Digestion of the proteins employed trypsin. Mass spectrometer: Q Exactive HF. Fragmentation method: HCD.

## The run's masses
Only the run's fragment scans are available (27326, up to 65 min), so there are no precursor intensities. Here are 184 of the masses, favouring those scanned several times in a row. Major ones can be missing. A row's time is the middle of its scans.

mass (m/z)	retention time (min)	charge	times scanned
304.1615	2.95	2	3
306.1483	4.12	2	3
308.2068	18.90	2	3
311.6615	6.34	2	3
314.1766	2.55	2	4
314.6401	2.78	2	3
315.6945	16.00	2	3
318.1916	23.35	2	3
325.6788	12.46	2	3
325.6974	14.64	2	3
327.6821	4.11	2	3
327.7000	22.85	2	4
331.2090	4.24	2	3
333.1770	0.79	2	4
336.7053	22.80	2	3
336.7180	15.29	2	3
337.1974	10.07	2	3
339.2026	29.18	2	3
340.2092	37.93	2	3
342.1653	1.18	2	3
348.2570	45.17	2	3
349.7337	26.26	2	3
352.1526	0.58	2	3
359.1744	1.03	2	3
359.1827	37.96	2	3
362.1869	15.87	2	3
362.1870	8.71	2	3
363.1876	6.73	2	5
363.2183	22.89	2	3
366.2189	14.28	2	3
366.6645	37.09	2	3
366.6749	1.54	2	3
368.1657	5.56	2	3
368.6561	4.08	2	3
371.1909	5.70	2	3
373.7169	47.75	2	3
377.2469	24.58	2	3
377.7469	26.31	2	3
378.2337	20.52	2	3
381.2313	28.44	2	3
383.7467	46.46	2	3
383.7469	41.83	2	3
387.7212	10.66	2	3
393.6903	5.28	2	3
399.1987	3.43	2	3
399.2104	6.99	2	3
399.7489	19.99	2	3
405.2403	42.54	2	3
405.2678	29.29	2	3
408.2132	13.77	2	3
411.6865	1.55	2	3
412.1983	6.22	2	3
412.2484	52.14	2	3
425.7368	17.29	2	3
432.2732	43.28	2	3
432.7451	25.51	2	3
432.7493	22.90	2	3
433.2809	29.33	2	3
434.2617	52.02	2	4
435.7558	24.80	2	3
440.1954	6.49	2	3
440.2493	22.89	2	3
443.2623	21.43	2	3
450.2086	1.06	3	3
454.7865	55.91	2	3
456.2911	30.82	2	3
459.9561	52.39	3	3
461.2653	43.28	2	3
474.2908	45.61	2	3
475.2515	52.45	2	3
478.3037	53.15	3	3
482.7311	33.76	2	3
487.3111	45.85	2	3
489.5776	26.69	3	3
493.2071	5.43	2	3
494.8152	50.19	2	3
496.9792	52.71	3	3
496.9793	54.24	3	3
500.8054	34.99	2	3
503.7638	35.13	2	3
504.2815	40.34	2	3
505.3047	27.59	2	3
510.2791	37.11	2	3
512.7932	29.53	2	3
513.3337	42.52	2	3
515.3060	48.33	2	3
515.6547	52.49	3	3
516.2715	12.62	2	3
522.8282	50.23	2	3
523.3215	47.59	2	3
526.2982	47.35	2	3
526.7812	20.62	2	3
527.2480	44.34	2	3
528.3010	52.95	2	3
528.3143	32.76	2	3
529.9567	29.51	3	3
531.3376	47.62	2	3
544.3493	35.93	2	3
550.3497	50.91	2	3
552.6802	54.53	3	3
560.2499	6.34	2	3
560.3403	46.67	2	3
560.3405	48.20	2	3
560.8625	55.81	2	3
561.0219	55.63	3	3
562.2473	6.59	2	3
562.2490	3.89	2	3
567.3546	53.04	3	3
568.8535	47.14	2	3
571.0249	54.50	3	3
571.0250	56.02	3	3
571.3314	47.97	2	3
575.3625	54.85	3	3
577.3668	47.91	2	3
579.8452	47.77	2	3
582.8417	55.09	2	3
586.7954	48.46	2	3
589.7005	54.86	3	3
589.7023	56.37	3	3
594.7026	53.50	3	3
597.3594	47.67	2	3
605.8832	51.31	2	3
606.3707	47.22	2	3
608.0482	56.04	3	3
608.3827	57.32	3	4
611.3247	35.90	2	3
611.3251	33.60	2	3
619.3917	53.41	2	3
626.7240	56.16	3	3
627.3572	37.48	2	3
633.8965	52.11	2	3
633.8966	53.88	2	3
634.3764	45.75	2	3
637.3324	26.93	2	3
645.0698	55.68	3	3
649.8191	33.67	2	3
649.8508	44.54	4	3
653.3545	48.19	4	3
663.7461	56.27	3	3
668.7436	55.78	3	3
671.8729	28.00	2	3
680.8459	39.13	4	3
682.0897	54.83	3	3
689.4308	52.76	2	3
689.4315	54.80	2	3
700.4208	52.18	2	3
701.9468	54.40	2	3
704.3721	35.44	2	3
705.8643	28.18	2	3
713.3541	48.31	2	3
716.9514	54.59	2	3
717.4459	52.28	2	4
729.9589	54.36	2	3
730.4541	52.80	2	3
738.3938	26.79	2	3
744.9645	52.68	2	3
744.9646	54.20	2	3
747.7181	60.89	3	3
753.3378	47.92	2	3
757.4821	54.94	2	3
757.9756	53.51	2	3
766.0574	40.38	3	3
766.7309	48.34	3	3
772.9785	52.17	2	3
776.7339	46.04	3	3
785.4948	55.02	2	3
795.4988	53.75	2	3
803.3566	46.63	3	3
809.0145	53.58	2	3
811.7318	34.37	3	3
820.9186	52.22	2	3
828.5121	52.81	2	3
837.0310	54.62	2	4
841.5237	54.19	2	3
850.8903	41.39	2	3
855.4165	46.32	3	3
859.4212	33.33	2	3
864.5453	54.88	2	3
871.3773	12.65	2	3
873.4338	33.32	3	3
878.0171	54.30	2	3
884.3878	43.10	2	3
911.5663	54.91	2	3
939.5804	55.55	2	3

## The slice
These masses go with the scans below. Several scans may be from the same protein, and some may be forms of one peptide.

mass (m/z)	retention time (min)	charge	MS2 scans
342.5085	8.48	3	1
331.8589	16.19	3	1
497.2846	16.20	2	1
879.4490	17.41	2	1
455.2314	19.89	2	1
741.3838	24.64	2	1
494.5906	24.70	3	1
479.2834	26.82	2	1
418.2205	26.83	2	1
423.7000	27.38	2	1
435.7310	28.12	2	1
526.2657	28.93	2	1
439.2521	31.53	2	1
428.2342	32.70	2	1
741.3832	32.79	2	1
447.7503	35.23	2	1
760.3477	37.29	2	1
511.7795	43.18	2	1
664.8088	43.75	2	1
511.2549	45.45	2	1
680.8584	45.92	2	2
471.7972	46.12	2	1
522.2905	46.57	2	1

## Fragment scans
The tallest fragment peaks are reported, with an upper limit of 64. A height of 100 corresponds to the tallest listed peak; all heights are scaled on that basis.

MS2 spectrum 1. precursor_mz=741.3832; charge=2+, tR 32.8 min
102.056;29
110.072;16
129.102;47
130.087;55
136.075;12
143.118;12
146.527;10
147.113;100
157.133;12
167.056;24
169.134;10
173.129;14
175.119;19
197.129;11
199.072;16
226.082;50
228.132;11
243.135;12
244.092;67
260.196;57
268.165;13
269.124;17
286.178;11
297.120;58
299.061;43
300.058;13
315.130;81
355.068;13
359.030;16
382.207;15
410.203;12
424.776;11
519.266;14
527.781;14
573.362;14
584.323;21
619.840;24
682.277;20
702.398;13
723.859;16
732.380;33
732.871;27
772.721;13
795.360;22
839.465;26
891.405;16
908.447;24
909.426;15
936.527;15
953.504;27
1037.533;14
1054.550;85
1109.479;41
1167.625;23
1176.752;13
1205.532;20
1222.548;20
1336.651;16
Fragment assignments: 147.113 -> y1 +K, 260.196 -> y2 +I, 573.362 -> y5 +AEL, 702.398 -> y6 +E, 839.465 -> y7 +H, 953.504 -> y8 +N, 1054.550 -> y9 +T, 527.781 -> y9(2+), 1167.625 -> y10 +I, 584.323 -> y10(2+), 619.840 -> y11(2+) +A, 244.092 -> b2 +EN, 315.130 -> b3 +A, 1109.479 -> b10, 129.102 -> y1-H2O, 130.087 -> y1-NH3, 1037.533 -> y9-NH3, 519.266 -> y9-NH3(2+), 226.082 -> b2-H2O, 297.120 -> b3-H2O, 410.203 -> b4-H2O, 891.405 -> b8-H2O, 1205.532 -> b11-NH3, 102.056 -> a1, 732.380 -> precursor-H2O(2+), 732.871 -> precursor-NH3(2+), 243.135 -> internal EL, 268.165 -> internal AIT-H2O, 286.178 -> internal AIT, 110.072 -> H immonium
Candidate: ENAITNHEAELIK (confident)

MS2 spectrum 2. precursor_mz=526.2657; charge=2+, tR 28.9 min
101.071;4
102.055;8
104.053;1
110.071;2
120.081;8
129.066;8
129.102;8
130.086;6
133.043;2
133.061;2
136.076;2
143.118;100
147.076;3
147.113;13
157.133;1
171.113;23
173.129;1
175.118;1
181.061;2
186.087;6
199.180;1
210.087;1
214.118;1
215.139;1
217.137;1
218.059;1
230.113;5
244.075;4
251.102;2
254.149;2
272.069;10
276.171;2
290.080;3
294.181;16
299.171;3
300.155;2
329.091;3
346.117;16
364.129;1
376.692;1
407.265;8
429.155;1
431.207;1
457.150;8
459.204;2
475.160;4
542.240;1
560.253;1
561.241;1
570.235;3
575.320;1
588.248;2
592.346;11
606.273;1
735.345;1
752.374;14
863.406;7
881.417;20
Fragment assignments: 147.113 -> y1 +K, 294.181 -> y2 +F, 407.265 -> y3 +I, 592.346 -> y5 +GQ, 752.374 -> y6 +C(+57.02), 376.692 -> y6(2+), 881.417 -> y7 +E, 171.113 -> b2 +GI, 300.155 -> b3 +E, 129.102 -> y1-H2O, 130.086 -> y1-NH3, 276.171 -> y2-H2O, 575.320 -> y5-NH3, 735.345 -> y6-NH3, 863.406 -> y7-H2O, 143.118 -> a2, 186.087 -> internal GQ, 218.059 -> internal C(+57.02)G, 272.069 -> internal EC(+57.02)-H2O, 290.080 -> internal EC(+57.02), 299.171 -> internal GQI, 346.117 -> internal C(+57.02)GQ, 459.204 -> internal C(+57.02)GQI, 475.160 -> internal EC(+57.02)GQ, 101.071 -> Q immonium, 102.055 -> E immonium, 120.081 -> F immonium, 133.043 -> C(cam) immonium
Candidate: GIEC(+57.02)GQIFK (confident)

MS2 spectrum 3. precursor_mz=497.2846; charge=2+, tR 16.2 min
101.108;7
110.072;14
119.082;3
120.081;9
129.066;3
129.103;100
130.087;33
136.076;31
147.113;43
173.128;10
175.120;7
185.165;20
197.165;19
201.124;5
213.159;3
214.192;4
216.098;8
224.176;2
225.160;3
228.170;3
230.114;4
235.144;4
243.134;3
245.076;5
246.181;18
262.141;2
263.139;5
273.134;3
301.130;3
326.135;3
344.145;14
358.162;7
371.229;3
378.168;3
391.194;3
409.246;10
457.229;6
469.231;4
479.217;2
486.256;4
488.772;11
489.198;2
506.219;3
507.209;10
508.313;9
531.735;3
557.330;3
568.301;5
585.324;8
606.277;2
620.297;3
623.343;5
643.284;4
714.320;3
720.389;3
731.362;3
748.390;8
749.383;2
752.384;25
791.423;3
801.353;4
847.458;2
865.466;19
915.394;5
Fragment assignments: 147.113 -> y1 +K, 246.181 -> y2 +V, 409.246 -> y3 +Y, 508.313 -> y4 +V, 623.343 -> y5 +D, 752.384 -> y6 +E, 865.466 -> y7 +I, 371.229 -> b3 +KIE, 486.256 -> b4 +D, 585.324 -> b5 +V, 748.390 -> b6 +Y, 847.458 -> b7 +V, 129.103 -> y1-H2O, 130.087 -> y1-NH3, 228.170 -> y2-H2O, 224.176 -> b2-H2O, 225.160 -> b2-NH3, 469.231 -> b4-NH3, 568.301 -> b5-NH3, 731.362 -> b6-NH3, 101.108 -> a1, 214.192 -> a2, 557.330 -> a5, 720.389 -> a6, 488.772 -> precursor-NH3(2+), 235.144 -> internal VY-CO, 243.134 -> internal IE, 245.076 -> internal ED, 263.139 -> internal VY, 326.135 -> internal EDV-H2O, 344.145 -> internal EDV, 358.162 -> internal IED, 378.168 -> internal DVY, 457.229 -> internal IEDV, 507.209 -> internal EDVY, 136.076 -> Y immonium
Candidate: KIEDVYVK (confident)
Another precursor seems to contribute: VITNFNSAHDTDR (3+), giving 175.120 -> y1, 213.159 -> b2, 391.194 -> y3, 506.219 -> y4, 643.284 -> y5, 714.320 -> y6, 801.353 -> y7, 915.394 -> y8

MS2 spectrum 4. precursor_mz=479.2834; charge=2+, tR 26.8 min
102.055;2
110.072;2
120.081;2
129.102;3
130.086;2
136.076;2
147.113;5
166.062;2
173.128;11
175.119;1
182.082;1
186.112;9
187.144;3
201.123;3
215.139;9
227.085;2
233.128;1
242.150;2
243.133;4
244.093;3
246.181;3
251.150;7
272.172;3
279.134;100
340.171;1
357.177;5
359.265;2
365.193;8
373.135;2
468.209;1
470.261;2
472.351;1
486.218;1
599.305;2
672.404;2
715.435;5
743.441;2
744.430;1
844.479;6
Fragment assignments: 147.113 -> y1 +K, 246.181 -> y2 +V, 359.265 -> y3 +L, 472.351 -> y4 +L, 715.435 -> y6 +NE, 844.479 -> y7 +E, 243.133 -> b2 +IE, 357.177 -> b3 +N, 486.218 -> b4 +E, 599.305 -> b5 +L, 129.102 -> y1-H2O, 130.086 -> y1-NH3, 468.209 -> b4-H2O, 215.139 -> a2, 373.135 -> internal ENE, 470.261 -> internal NELL, 102.055 -> E immonium
Candidate: IENELLVK (confident)

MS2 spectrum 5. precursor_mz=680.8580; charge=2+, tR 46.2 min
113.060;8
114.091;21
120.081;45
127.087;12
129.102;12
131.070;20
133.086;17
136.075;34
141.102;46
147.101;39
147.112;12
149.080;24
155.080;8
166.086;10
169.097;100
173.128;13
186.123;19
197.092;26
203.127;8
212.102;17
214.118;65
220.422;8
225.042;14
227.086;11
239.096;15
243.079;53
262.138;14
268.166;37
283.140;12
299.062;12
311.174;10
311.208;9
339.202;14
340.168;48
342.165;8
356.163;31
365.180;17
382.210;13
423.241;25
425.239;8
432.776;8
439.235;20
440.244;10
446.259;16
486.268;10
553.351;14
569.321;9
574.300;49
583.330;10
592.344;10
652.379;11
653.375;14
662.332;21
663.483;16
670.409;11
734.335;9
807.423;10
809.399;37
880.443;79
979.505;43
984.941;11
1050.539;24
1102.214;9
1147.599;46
Fragment assignments: 147.112 -> y1 +K, 262.138 -> y2 +D, 446.259 -> y4 +AL, 662.332 -> y6 +SE, 809.399 -> y7 +F, 880.443 -> y8 +A, 979.505 -> y9 +V, 1050.539 -> y10 +A, 1147.599 -> y11 +P, 574.300 -> y11(2+), 214.118 -> b2 +VN, 311.174 -> b3 +P, 382.210 -> b4 +A, 129.102 -> y1-H2O, 197.092 -> b2-NH3, 365.180 -> b4-NH3, 186.123 -> a2, 268.166 -> internal PAV, 283.140 -> internal NPA, 339.202 -> internal PAVA, 486.268 -> internal PAVAF, 120.081 -> F immonium
Candidate: VNPAVAFSEALDK (confident)

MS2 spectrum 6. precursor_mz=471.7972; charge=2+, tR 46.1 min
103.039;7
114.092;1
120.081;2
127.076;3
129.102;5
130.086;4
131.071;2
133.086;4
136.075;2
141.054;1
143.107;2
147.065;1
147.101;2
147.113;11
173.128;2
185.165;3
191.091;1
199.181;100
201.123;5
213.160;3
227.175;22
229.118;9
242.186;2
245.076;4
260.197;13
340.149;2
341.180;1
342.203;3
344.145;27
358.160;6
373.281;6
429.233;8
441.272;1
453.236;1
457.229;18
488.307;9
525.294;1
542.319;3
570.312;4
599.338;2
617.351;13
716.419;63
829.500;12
Fragment assignments: 147.113 -> y1 +K, 260.197 -> y2 +L, 373.281 -> y3 +L, 488.307 -> y4 +D, 617.351 -> y5 +E, 716.419 -> y6 +V, 829.500 -> y7 +I, 227.175 -> b2 +LI, 570.312 -> b5 +VED, 129.102 -> y1-H2O, 130.086 -> y1-NH3, 242.186 -> y2-H2O, 599.338 -> y5-H2O, 199.181 -> a2, 542.319 -> a5, 185.165 -> internal IV-CO, 201.123 -> internal VE-CO, 213.160 -> internal IV, 229.118 -> internal VE, 245.076 -> internal ED, 340.149 -> internal EDL-H2O, 342.203 -> internal IVE, 344.145 -> internal VED, 358.160 -> internal EDL, 457.229 -> internal IVED
Candidate: LIVEDLLK (confident)

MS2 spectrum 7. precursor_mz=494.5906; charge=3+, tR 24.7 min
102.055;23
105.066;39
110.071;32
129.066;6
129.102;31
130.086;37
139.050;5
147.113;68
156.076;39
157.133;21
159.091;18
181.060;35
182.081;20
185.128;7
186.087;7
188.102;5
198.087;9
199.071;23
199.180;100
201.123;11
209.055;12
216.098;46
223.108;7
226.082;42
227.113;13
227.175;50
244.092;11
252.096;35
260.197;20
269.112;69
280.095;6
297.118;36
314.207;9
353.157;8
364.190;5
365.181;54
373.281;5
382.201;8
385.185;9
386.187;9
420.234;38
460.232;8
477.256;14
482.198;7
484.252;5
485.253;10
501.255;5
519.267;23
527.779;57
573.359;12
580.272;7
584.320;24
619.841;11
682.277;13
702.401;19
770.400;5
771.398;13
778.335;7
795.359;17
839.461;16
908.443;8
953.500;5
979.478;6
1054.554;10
The same neutral mass as scan 1, at another charge, but 8 min earlier. Recurring here: scan 1's y5, y6, y7, y8, y9, y9(2+), y10(2+) and y11(2+).
Fragment assignments: 147.113 -> y1 +K, 260.197 -> y2 +I, 373.281 -> y3 +L, 573.359 -> y5 +AE, 702.401 -> y6 +E, 839.461 -> y7 +H, 420.234 -> y7(2+), 953.500 -> y8 +N, 477.256 -> y8(2+), 1054.554 -> y9 +T, 527.779 -> y9(2+), 584.320 -> y10(2+) +I, 619.841 -> y11(2+) +A, 244.092 -> b2 +EN, 129.102 -> y1-H2O, 130.086 -> y1-NH3, 519.267 -> y9-NH3(2+), 226.082 -> b2-H2O, 297.118 -> b3-H2O, 102.055 -> a1, 216.098 -> a2, 157.133 -> internal AI-CO, 185.128 -> internal AI, 186.087 -> internal NA, 199.180 -> internal LI-CO, 227.175 -> internal LI, 353.157 -> internal TNH, 482.198 -> internal TNHE, 110.071 -> H immonium
Candidate: ENAITNHEAELIK (confident)

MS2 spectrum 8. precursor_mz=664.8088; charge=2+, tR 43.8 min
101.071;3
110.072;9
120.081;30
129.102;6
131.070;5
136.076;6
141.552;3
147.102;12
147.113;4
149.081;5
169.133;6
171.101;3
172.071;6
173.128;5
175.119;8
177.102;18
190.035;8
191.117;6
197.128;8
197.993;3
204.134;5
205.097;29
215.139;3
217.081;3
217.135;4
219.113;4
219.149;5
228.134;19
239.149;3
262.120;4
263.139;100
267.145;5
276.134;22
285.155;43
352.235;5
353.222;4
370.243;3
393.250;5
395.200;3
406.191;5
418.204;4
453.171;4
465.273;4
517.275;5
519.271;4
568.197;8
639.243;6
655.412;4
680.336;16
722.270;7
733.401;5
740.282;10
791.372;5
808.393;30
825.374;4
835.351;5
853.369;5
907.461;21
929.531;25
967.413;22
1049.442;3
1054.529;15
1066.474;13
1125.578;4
Fragment assignments: 263.139 -> y2 +PF, 453.171 -> b4, 568.197 -> b5 +D, 639.243 -> b6 +A, 740.282 -> b7 +T, 853.369 -> b8 +L, 967.413 -> b9 +N, 1066.474 -> b10 +V, 722.270 -> b7-H2O, 835.351 -> b8-H2O, 1049.442 -> b10-NH3, 217.081 -> a2, 825.374 -> a8, 110.072 -> H immonium, 120.081 -> F immonium
Candidate: DEAHDATLNVPF (confident)

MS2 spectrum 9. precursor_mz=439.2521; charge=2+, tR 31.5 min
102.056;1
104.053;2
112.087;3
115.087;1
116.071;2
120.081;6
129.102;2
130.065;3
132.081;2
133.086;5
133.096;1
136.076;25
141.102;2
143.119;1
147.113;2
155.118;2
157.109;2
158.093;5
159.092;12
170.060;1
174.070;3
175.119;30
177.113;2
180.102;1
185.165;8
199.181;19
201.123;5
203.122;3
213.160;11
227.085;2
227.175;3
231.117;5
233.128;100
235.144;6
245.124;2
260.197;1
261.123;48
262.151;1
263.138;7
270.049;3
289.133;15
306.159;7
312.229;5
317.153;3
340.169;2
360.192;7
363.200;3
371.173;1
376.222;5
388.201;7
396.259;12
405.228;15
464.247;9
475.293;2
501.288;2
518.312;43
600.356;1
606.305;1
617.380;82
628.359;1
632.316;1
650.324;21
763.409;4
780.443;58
Fragment assignments: 175.119 -> y1 +R, 306.159 -> y2 +M, 405.228 -> y3 +V, 518.312 -> y4 +I, 617.380 -> y5 +V, 780.443 -> y6 +Y, 261.123 -> b2 +PY, 360.192 -> b3 +V, 157.109 -> y1-H2O, 158.093 -> y1-NH3, 289.133 -> y2-NH3, 388.201 -> y3-NH3, 501.288 -> y4-NH3, 600.356 -> y5-NH3, 233.128 -> a2, 185.165 -> internal VI-CO, 203.122 -> internal VM-CO, 213.160 -> internal VI, 231.117 -> internal VM, 235.144 -> internal YV-CO, 263.138 -> internal YV, 312.229 -> internal VIV, 376.222 -> internal YVI, 475.293 -> internal YVIV, 104.053 -> M immonium, 112.087 -> R-NH3 immonium, 136.076 -> Y immonium
Candidate: PYVIVMR (confident)

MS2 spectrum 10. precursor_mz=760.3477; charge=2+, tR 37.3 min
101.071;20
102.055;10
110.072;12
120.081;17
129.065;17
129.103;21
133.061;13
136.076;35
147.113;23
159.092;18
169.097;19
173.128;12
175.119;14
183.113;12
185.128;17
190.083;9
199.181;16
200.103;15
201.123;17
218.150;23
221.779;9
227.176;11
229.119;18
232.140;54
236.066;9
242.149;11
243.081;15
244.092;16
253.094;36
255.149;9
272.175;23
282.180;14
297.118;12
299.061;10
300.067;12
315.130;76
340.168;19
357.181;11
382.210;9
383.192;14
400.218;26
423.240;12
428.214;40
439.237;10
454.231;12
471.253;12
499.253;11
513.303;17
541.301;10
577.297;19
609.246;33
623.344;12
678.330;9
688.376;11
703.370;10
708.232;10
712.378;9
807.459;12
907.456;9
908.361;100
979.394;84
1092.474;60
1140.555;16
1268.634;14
Fragment assignments: 175.119 -> y1 +R, 232.140 -> y2 +G, 609.246 -> y5 +MMD, 908.361 -> y8 +PSD, 979.394 -> y9 +A, 1092.474 -> y10 +I, 129.065 -> b2 +AG, 200.103 -> b3 +A, 315.130 -> b4 +D, 428.214 -> b5 +I, 541.301 -> b6 +I, 297.118 -> b4-H2O, 101.071 -> a2, 400.218 -> a5, 513.303 -> a6, 169.097 -> internal AP, 185.128 -> internal IA, 199.181 -> internal II-CO, 201.123 -> internal DI-CO, 227.176 -> internal II, 229.119 -> internal DI, 244.092 -> internal GAD, 282.180 -> internal IAP
Candidate: AGADIIAPSDMMDGR (confident)

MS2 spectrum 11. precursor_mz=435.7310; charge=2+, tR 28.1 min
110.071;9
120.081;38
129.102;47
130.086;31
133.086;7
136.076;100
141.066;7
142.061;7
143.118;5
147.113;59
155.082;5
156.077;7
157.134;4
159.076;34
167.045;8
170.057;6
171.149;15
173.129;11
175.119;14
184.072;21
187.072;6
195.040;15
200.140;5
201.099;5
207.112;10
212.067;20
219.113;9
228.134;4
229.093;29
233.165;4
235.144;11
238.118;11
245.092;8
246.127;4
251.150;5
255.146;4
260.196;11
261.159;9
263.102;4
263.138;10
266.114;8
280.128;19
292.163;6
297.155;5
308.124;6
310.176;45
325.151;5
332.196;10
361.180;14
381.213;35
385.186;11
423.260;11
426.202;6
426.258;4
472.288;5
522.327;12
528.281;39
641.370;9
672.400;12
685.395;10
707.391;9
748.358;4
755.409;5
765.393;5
Fragment assignments: 147.113 -> y1 +K, 310.176 -> y2 +Y, 381.213 -> y3 +A, 528.281 -> y4 +F, 641.370 -> y5 +I, 755.409 -> y6 +N, 229.093 -> b2 +NN, 129.102 -> y1-H2O, 130.086 -> y1-NH3, 292.163 -> y2-H2O, 212.067 -> b2-NH3, 325.151 -> b3-NH3, 201.099 -> a2, 200.140 -> internal NI-CO, 219.113 -> internal FA, 228.134 -> internal NI, 233.165 -> internal IF-CO, 261.159 -> internal IF, 332.196 -> internal IFA, 120.081 -> F immonium, 136.076 -> Y immonium
Candidate: NNIFAYK via the M+1 peak (confident)

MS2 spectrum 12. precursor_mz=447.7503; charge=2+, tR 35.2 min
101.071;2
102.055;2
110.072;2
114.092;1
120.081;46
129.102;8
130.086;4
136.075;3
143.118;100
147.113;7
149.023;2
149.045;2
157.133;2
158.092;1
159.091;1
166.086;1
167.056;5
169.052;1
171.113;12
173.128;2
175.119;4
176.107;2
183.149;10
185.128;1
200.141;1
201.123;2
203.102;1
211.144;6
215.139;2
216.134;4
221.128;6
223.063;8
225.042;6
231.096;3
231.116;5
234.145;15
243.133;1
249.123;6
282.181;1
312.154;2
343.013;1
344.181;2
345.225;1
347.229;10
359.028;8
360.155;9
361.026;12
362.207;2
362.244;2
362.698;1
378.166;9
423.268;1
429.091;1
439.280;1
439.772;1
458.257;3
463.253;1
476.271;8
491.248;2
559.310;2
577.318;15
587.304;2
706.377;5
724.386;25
Fragment assignments: 147.113 -> y1 +K, 234.145 -> y2 +S, 347.229 -> y3 +L, 476.271 -> y4 +E, 577.318 -> y5 +T, 724.386 -> y6 +F, 362.698 -> y6(2+), 171.113 -> b2 +GI, 129.102 -> y1-H2O, 130.086 -> y1-NH3, 216.134 -> y2-H2O, 458.257 -> y4-H2O, 559.310 -> y5-H2O, 706.377 -> y6-H2O, 143.118 -> a2, 173.128 -> internal LS-CO, 201.123 -> internal LS, 203.102 -> internal TE-CO, 215.139 -> internal EL-CO, 221.128 -> internal FT-CO, 231.096 -> internal TE, 243.133 -> internal EL, 249.123 -> internal FT, 344.181 -> internal TEL, 360.155 -> internal FTE-H2O, 362.207 -> internal IFT, 378.166 -> internal FTE, 491.248 -> internal IFTE, 102.055 -> E immonium, 120.081 -> F immonium
Candidate: GIFTELSK (confident)

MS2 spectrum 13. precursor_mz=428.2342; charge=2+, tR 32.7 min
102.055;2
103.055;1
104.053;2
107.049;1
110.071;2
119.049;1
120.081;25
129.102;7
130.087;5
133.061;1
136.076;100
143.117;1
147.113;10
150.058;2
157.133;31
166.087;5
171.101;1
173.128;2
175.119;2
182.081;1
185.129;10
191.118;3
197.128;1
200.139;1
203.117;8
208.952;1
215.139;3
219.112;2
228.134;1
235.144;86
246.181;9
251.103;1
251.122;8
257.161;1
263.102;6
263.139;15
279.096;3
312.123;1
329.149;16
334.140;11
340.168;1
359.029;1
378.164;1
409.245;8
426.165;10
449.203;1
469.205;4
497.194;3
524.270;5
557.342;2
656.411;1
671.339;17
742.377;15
Fragment assignments: 147.113 -> y1 +K, 246.181 -> y2 +V, 409.245 -> y3 +Y, 524.270 -> y4 +D, 671.339 -> y5 +F, 742.377 -> y6 +A, 185.129 -> b2 +LA, 129.102 -> y1-H2O, 130.087 -> y1-NH3, 157.133 -> a2, 191.118 -> internal AF-CO, 219.112 -> internal AF, 235.144 -> internal YV-CO, 251.103 -> internal DY-CO, 263.102 -> internal FD, 263.139 -> internal YV, 279.096 -> internal DY, 334.140 -> internal AFD, 378.164 -> internal DYV, 426.165 -> internal FDY, 120.081 -> F immonium, 136.076 -> Y immonium
Candidate: LAFDYVK (confident)

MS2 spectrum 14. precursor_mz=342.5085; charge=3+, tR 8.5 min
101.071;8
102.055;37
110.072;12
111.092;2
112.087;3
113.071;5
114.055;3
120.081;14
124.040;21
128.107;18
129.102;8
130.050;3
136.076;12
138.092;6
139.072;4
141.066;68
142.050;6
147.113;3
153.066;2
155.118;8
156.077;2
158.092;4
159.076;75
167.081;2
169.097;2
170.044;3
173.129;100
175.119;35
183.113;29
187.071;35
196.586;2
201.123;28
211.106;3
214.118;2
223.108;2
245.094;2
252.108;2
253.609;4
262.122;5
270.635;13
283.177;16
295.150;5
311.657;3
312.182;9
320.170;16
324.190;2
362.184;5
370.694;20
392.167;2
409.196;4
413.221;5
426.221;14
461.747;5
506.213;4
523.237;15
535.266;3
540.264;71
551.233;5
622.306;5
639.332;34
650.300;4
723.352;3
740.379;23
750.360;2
Fragment assignments: 175.119 -> y1 +R, 426.221 -> y3 +NH, 540.264 -> y4 +N, 270.635 -> y4(2+), 639.332 -> y5 +V, 320.170 -> y5(2+), 740.379 -> y6 +T, 370.694 -> y6(2+), 187.071 -> b2 +GE, 158.092 -> y1-NH3, 295.150 -> y2-NH3, 409.196 -> y3-NH3, 523.237 -> y4-NH3, 262.122 -> y4-NH3(2+), 622.306 -> y5-NH3, 311.657 -> y5-NH3(2+), 723.352 -> y6-NH3, 362.184 -> y6-NH3(2+), 159.076 -> a2, 173.129 -> internal VT-CO, 183.113 -> internal VT-H2O, 201.123 -> internal VT, 214.118 -> internal VN, 252.108 -> internal NH, 102.055 -> E immonium, 110.072 -> H immonium, 112.087 -> R-NH3 immonium
Candidate: GEVTVNNHR (confident)

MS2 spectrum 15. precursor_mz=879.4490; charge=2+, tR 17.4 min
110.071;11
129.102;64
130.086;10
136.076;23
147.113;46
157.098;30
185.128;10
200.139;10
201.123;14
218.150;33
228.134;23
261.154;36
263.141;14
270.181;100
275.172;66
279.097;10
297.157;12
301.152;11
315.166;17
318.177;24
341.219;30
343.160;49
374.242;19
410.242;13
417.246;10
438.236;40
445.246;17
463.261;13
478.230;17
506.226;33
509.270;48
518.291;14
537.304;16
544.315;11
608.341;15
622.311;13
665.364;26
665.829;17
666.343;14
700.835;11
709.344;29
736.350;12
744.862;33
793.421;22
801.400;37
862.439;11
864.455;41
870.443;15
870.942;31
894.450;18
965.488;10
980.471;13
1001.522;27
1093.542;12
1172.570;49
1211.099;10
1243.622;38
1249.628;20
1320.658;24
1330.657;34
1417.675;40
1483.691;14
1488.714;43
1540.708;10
Fragment assignments: 147.113 -> y1 +K, 218.150 -> y2 +A, 275.172 -> y3 +G, 438.236 -> y4 +Y, 509.270 -> y5 +A, 608.341 -> y6 +V, 665.364 -> y7 +G, 793.421 -> y8 +Q, 864.455 -> y9 +A, 1001.522 -> y10 +H, 1172.570 -> y12 +GN, 1243.622 -> y13 +A, 622.311 -> y13(2+), 1330.657 -> y14 +S, 665.829 -> y14(2+), 1417.675 -> y15 +S, 709.344 -> y15(2+), 1488.714 -> y16 +A, 744.862 -> y16(2+), 801.400 -> y17(2+) +I, 157.098 -> b2 +GV, 270.181 -> b3 +I, 341.219 -> b4 +A, 894.450 -> b10, 965.488 -> b11 +A, 1093.542 -> b12 +Q, 1249.628 -> b14 +GV, 1320.658 -> b15 +A, 130.086 -> y1-NH3, 200.139 -> y2-H2O, 201.123 -> y2-NH3, 700.835 -> y15-NH3(2+), 736.350 -> y16-NH3(2+), 410.242 -> b5-H2O, 129.102 -> a2, 870.443 -> precursor-H2O(2+), 870.942 -> precursor-NH3(2+), 185.128 -> internal IA, 228.134 -> internal GVA, 110.071 -> H immonium, 136.076 -> Y immonium
Candidate: GVIASSAGNHAQGVAYGAK (confident)

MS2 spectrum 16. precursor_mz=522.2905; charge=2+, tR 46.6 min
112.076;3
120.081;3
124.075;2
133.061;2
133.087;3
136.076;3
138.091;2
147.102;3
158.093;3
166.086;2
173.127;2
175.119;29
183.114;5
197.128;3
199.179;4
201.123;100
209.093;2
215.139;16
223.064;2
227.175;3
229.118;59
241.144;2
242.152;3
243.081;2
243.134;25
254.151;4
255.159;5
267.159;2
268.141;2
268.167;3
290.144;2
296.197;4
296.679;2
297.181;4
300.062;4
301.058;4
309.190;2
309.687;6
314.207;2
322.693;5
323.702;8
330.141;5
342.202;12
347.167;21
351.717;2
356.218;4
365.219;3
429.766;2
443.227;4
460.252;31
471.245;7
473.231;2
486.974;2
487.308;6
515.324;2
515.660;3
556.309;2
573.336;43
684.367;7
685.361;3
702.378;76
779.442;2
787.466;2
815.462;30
Fragment assignments: 175.119 -> y1 +R, 290.144 -> y2 +D, 347.167 -> y3 +G, 460.252 -> y4 +I, 573.336 -> y5 +I, 702.378 -> y6 +E, 815.462 -> y7 +I, 229.118 -> b2 +DL, 342.202 -> b3 +I, 471.245 -> b4 +E, 158.093 -> y1-NH3, 330.141 -> y3-NH3, 443.227 -> y4-NH3, 556.309 -> y5-NH3, 684.367 -> y6-H2O, 201.123 -> a2, 314.207 -> a3, 199.179 -> internal LI-CO, 215.139 -> internal IE-CO, 227.175 -> internal LI, 243.134 -> internal IE, 356.218 -> internal LIE
Candidate: DLIEIIGDR (confident)

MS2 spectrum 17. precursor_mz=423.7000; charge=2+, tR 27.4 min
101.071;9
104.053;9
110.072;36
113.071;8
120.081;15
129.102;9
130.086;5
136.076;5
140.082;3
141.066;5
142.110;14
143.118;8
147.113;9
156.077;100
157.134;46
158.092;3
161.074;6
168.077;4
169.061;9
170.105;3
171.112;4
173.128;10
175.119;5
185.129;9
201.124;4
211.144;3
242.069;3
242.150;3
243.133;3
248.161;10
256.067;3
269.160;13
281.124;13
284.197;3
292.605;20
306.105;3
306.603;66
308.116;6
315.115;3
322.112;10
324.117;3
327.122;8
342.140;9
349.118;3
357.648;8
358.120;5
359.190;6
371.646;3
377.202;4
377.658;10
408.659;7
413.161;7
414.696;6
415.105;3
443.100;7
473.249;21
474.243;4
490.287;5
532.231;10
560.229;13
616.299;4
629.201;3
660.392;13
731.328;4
Fragment assignments: 156.077 -> y1 +H, 269.160 -> y2 +I, 473.249 -> y4 +GF, 168.077 -> b2-H2O, 169.061 -> b2-NH3, 413.161 -> b5-H2O, 560.229 -> b6-H2O, 101.071 -> a1, 158.092 -> a2, 414.696 -> precursor-H2O(2+), 104.053 -> M immonium, 110.072 -> H immonium, 120.081 -> F immonium
Candidate: QGGMGFIH (tentative)

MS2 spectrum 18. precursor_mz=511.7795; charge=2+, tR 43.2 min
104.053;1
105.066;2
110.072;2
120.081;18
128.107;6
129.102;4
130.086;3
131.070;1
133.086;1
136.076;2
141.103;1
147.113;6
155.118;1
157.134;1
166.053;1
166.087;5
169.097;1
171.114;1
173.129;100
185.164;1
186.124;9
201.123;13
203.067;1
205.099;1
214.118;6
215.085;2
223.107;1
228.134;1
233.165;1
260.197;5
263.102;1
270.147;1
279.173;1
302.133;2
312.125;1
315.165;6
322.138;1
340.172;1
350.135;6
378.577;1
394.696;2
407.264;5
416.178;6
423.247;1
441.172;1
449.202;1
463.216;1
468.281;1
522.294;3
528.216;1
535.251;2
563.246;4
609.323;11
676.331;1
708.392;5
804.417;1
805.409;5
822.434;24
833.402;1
Fragment assignments: 147.113 -> y1 +K, 260.197 -> y2 +I, 407.264 -> y3 +F, 522.294 -> y4 +D, 609.323 -> y5 +S, 708.392 -> y6 +V, 822.434 -> y7 +N, 201.123 -> b2 +SI, 315.165 -> b3 +N, 129.102 -> y1-H2O, 130.086 -> y1-NH3, 804.417 -> y7-H2O, 805.409 -> y7-NH3, 173.129 -> a2, 186.124 -> internal NV-CO, 203.067 -> internal SD, 214.118 -> internal NV, 228.134 -> internal IN, 263.102 -> internal DF, 302.133 -> internal VSD, 350.135 -> internal SDF, 416.178 -> internal NVSD, 449.202 -> internal VSDF, 463.216 -> internal SDFI, 120.081 -> F immonium
Candidate: SINVSDFIK (confident)

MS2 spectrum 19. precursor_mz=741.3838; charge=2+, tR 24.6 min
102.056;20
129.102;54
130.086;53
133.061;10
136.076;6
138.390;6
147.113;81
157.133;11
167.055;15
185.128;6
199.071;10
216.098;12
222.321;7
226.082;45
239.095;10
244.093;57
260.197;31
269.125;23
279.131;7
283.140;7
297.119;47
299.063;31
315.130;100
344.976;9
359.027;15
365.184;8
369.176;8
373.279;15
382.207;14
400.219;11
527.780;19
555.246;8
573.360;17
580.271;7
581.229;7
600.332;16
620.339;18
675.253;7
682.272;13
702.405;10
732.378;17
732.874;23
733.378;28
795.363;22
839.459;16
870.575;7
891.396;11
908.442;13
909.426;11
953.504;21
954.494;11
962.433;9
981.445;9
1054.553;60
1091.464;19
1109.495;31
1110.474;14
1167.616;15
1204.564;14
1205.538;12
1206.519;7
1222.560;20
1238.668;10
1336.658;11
The same precursor as scan 1, but 8 min earlier. Shared peaks include that scan's y1, y2, y5, y6, y7, y8, y9 and y9(2+).
Fragment assignments: 147.113 -> y1 +K, 260.197 -> y2 +I, 373.279 -> y3 +L, 573.360 -> y5 +AE, 702.405 -> y6 +E, 839.459 -> y7 +H, 953.504 -> y8 +N, 1054.553 -> y9 +T, 527.780 -> y9(2+), 1238.668 -> y11 +AI, 244.093 -> b2 +EN, 315.130 -> b3 +A, 1109.495 -> b10, 555.246 -> b10(2+), 1222.560 -> b11 +L, 129.102 -> y1-H2O, 130.086 -> y1-NH3, 226.082 -> b2-H2O, 297.119 -> b3-H2O, 891.396 -> b8-H2O, 962.433 -> b9-H2O, 1091.464 -> b10-H2O, 1204.564 -> b11-H2O, 1205.538 -> b11-NH3, 102.056 -> a1, 216.098 -> a2, 732.378 -> precursor-H2O(2+), 732.874 -> precursor-NH3(2+), 157.133 -> internal AI-CO, 185.128 -> internal AI, 400.219 -> internal NAIT, 733.378 -> precursor-NH3(2+) isotope
Candidate: ENAITNHEAELIK (confident)

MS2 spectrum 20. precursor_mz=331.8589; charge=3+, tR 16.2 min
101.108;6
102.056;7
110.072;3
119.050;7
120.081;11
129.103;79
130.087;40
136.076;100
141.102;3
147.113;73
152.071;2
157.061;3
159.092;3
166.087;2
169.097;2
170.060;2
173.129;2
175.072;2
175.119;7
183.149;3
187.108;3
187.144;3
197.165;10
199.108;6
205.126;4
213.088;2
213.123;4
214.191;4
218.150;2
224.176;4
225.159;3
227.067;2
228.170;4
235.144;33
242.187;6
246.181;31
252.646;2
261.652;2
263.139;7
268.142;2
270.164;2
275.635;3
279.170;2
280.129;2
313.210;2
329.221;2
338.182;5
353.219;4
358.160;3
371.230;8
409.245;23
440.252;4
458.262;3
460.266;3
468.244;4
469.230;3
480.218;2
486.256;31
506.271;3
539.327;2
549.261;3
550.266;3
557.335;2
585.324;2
The same neutral mass as scan 3, at another charge and at about the same time. Shared peaks include scan 3's b3, b4, b5, y1, y2 and y3.
Fragment assignments: 147.113 -> y1 +K, 246.181 -> y2 +V, 409.245 -> y3 +Y, 205.126 -> y3(2+), 242.187 -> b2 +KI, 371.230 -> b3 +E, 486.256 -> b4 +D, 585.324 -> b5 +V, 129.103 -> y1-H2O, 130.087 -> y1-NH3, 228.170 -> y2-H2O, 224.176 -> b2-H2O, 225.159 -> b2-NH3, 353.219 -> b3-H2O, 468.244 -> b4-H2O, 469.230 -> b4-NH3, 101.108 -> a1, 214.191 -> a2, 458.262 -> a4, 235.144 -> internal VY-CO, 263.139 -> internal VY, 358.160 -> internal IED, 102.056 -> E immonium, 136.076 -> Y immonium
Candidate: KIEDVYVK (confident)

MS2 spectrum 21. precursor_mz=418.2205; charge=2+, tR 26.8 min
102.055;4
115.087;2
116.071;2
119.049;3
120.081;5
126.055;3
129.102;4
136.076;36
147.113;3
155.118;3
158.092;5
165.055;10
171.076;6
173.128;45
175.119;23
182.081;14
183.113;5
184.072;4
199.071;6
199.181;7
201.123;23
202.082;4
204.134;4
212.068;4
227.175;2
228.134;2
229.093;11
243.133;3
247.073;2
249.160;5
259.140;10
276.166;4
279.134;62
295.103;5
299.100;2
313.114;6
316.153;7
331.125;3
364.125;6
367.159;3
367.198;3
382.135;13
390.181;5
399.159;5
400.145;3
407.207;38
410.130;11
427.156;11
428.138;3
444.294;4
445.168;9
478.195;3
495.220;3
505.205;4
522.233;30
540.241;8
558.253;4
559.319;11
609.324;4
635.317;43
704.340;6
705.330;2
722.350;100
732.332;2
Fragment assignments: 175.119 -> y1 +R, 276.166 -> y2 +T, 407.207 -> y3 +M, 522.233 -> y4 +D, 635.317 -> y5 +L, 722.350 -> y6 +S, 201.123 -> b2 +IS, 158.092 -> y1-NH3, 259.140 -> y2-NH3, 390.181 -> y3-NH3, 505.205 -> y4-NH3, 704.340 -> y6-H2O, 705.330 -> y6-NH3, 183.113 -> b2-H2O, 173.128 -> a2, 247.073 -> internal DM, 316.153 -> internal SLD
Candidate: ISLDMTR (confident)

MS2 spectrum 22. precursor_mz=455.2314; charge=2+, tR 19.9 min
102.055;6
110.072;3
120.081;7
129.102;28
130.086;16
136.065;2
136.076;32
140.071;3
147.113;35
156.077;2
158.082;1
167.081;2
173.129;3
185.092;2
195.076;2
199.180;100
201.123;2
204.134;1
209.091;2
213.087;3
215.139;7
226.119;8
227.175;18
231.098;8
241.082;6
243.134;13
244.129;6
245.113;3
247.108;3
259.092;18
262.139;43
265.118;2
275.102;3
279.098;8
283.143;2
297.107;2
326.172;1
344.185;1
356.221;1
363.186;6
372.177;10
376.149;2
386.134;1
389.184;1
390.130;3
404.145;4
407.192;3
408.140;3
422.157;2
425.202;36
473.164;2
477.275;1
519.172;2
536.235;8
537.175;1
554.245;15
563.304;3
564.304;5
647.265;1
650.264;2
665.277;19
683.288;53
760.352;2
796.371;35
Fragment assignments: 147.113 -> y1 +K, 262.139 -> y2 +D, 425.202 -> y3 +Y, 554.245 -> y4 +E, 683.288 -> y5 +E, 796.371 -> y6 +L, 227.175 -> b2 +LL, 356.221 -> b3 +E, 129.102 -> y1-H2O, 130.086 -> y1-NH3, 244.129 -> y2-H2O, 245.113 -> y2-NH3, 407.192 -> y3-H2O, 536.235 -> y4-H2O, 665.277 -> y5-H2O, 199.180 -> a2, 215.139 -> internal LE-CO, 231.098 -> internal EE-CO, 241.082 -> internal EE-H2O, 243.134 -> internal LE, 259.092 -> internal EE, 279.098 -> internal YD, 372.177 -> internal LEE, 390.130 -> internal EYD-H2O, 404.145 -> internal EEY-H2O, 408.140 -> internal EYD, 422.157 -> internal EEY, 102.055 -> E immonium, 136.076 -> Y immonium
Candidate: LLEEYDK (confident)

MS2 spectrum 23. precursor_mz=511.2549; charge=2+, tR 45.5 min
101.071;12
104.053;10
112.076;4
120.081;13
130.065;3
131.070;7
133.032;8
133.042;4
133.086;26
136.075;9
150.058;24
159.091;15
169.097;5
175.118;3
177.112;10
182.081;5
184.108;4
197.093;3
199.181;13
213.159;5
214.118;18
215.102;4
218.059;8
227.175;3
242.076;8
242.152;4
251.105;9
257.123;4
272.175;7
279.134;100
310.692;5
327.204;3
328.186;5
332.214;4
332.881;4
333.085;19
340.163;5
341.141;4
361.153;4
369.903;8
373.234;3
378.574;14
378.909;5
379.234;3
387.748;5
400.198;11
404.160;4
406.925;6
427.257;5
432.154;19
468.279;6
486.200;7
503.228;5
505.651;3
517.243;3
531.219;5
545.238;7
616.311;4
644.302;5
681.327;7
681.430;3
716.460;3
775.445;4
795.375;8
Fragment assignments: 182.081 -> y1 +Y, 279.134 -> y2 +P, 218.059 -> b2 +GC(+57.02), 333.085 -> b3 +D, 432.154 -> b4 +V, 545.238 -> b5 +I, 644.302 -> b6 +V, 404.160 -> a4, 517.243 -> a5, 616.311 -> a6, 328.186 -> internal DVI, 427.257 -> internal DVIV, 133.042 -> C(cam) immonium, 136.075 -> Y immonium
Candidate: GC(+57.02)DVIVVPY (confident)

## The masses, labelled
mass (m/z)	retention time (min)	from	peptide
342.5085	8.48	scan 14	GEVTVNNHR
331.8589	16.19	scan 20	KIEDVYVK
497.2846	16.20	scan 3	KIEDVYVK
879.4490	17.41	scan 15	GVIASSAGNHAQGVAYGAK
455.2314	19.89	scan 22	LLEEYDK
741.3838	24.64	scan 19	ENAITNHEAELIK
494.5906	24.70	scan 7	ENAITNHEAELIK
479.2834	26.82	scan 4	IENELLVK
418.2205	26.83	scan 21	ISLDMTR
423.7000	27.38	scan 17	QGGMGFIH (only a guess)
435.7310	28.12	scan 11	NNIFAYK via the M+1 peak
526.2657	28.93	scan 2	GIEC(+57.02)GQIFK
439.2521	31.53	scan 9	PYVIVMR
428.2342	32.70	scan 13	LAFDYVK
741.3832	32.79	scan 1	ENAITNHEAELIK
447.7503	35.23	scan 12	GIFTELSK
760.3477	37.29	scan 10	AGADIIAPSDMMDGR
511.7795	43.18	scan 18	SINVSDFIK
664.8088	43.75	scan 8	DEAHDATLNVPF
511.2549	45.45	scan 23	GC(+57.02)DVIVVPY
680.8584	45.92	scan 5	VNPAVAFSEALDK
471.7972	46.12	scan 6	LIVEDLLK
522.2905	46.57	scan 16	DLIEIIGDR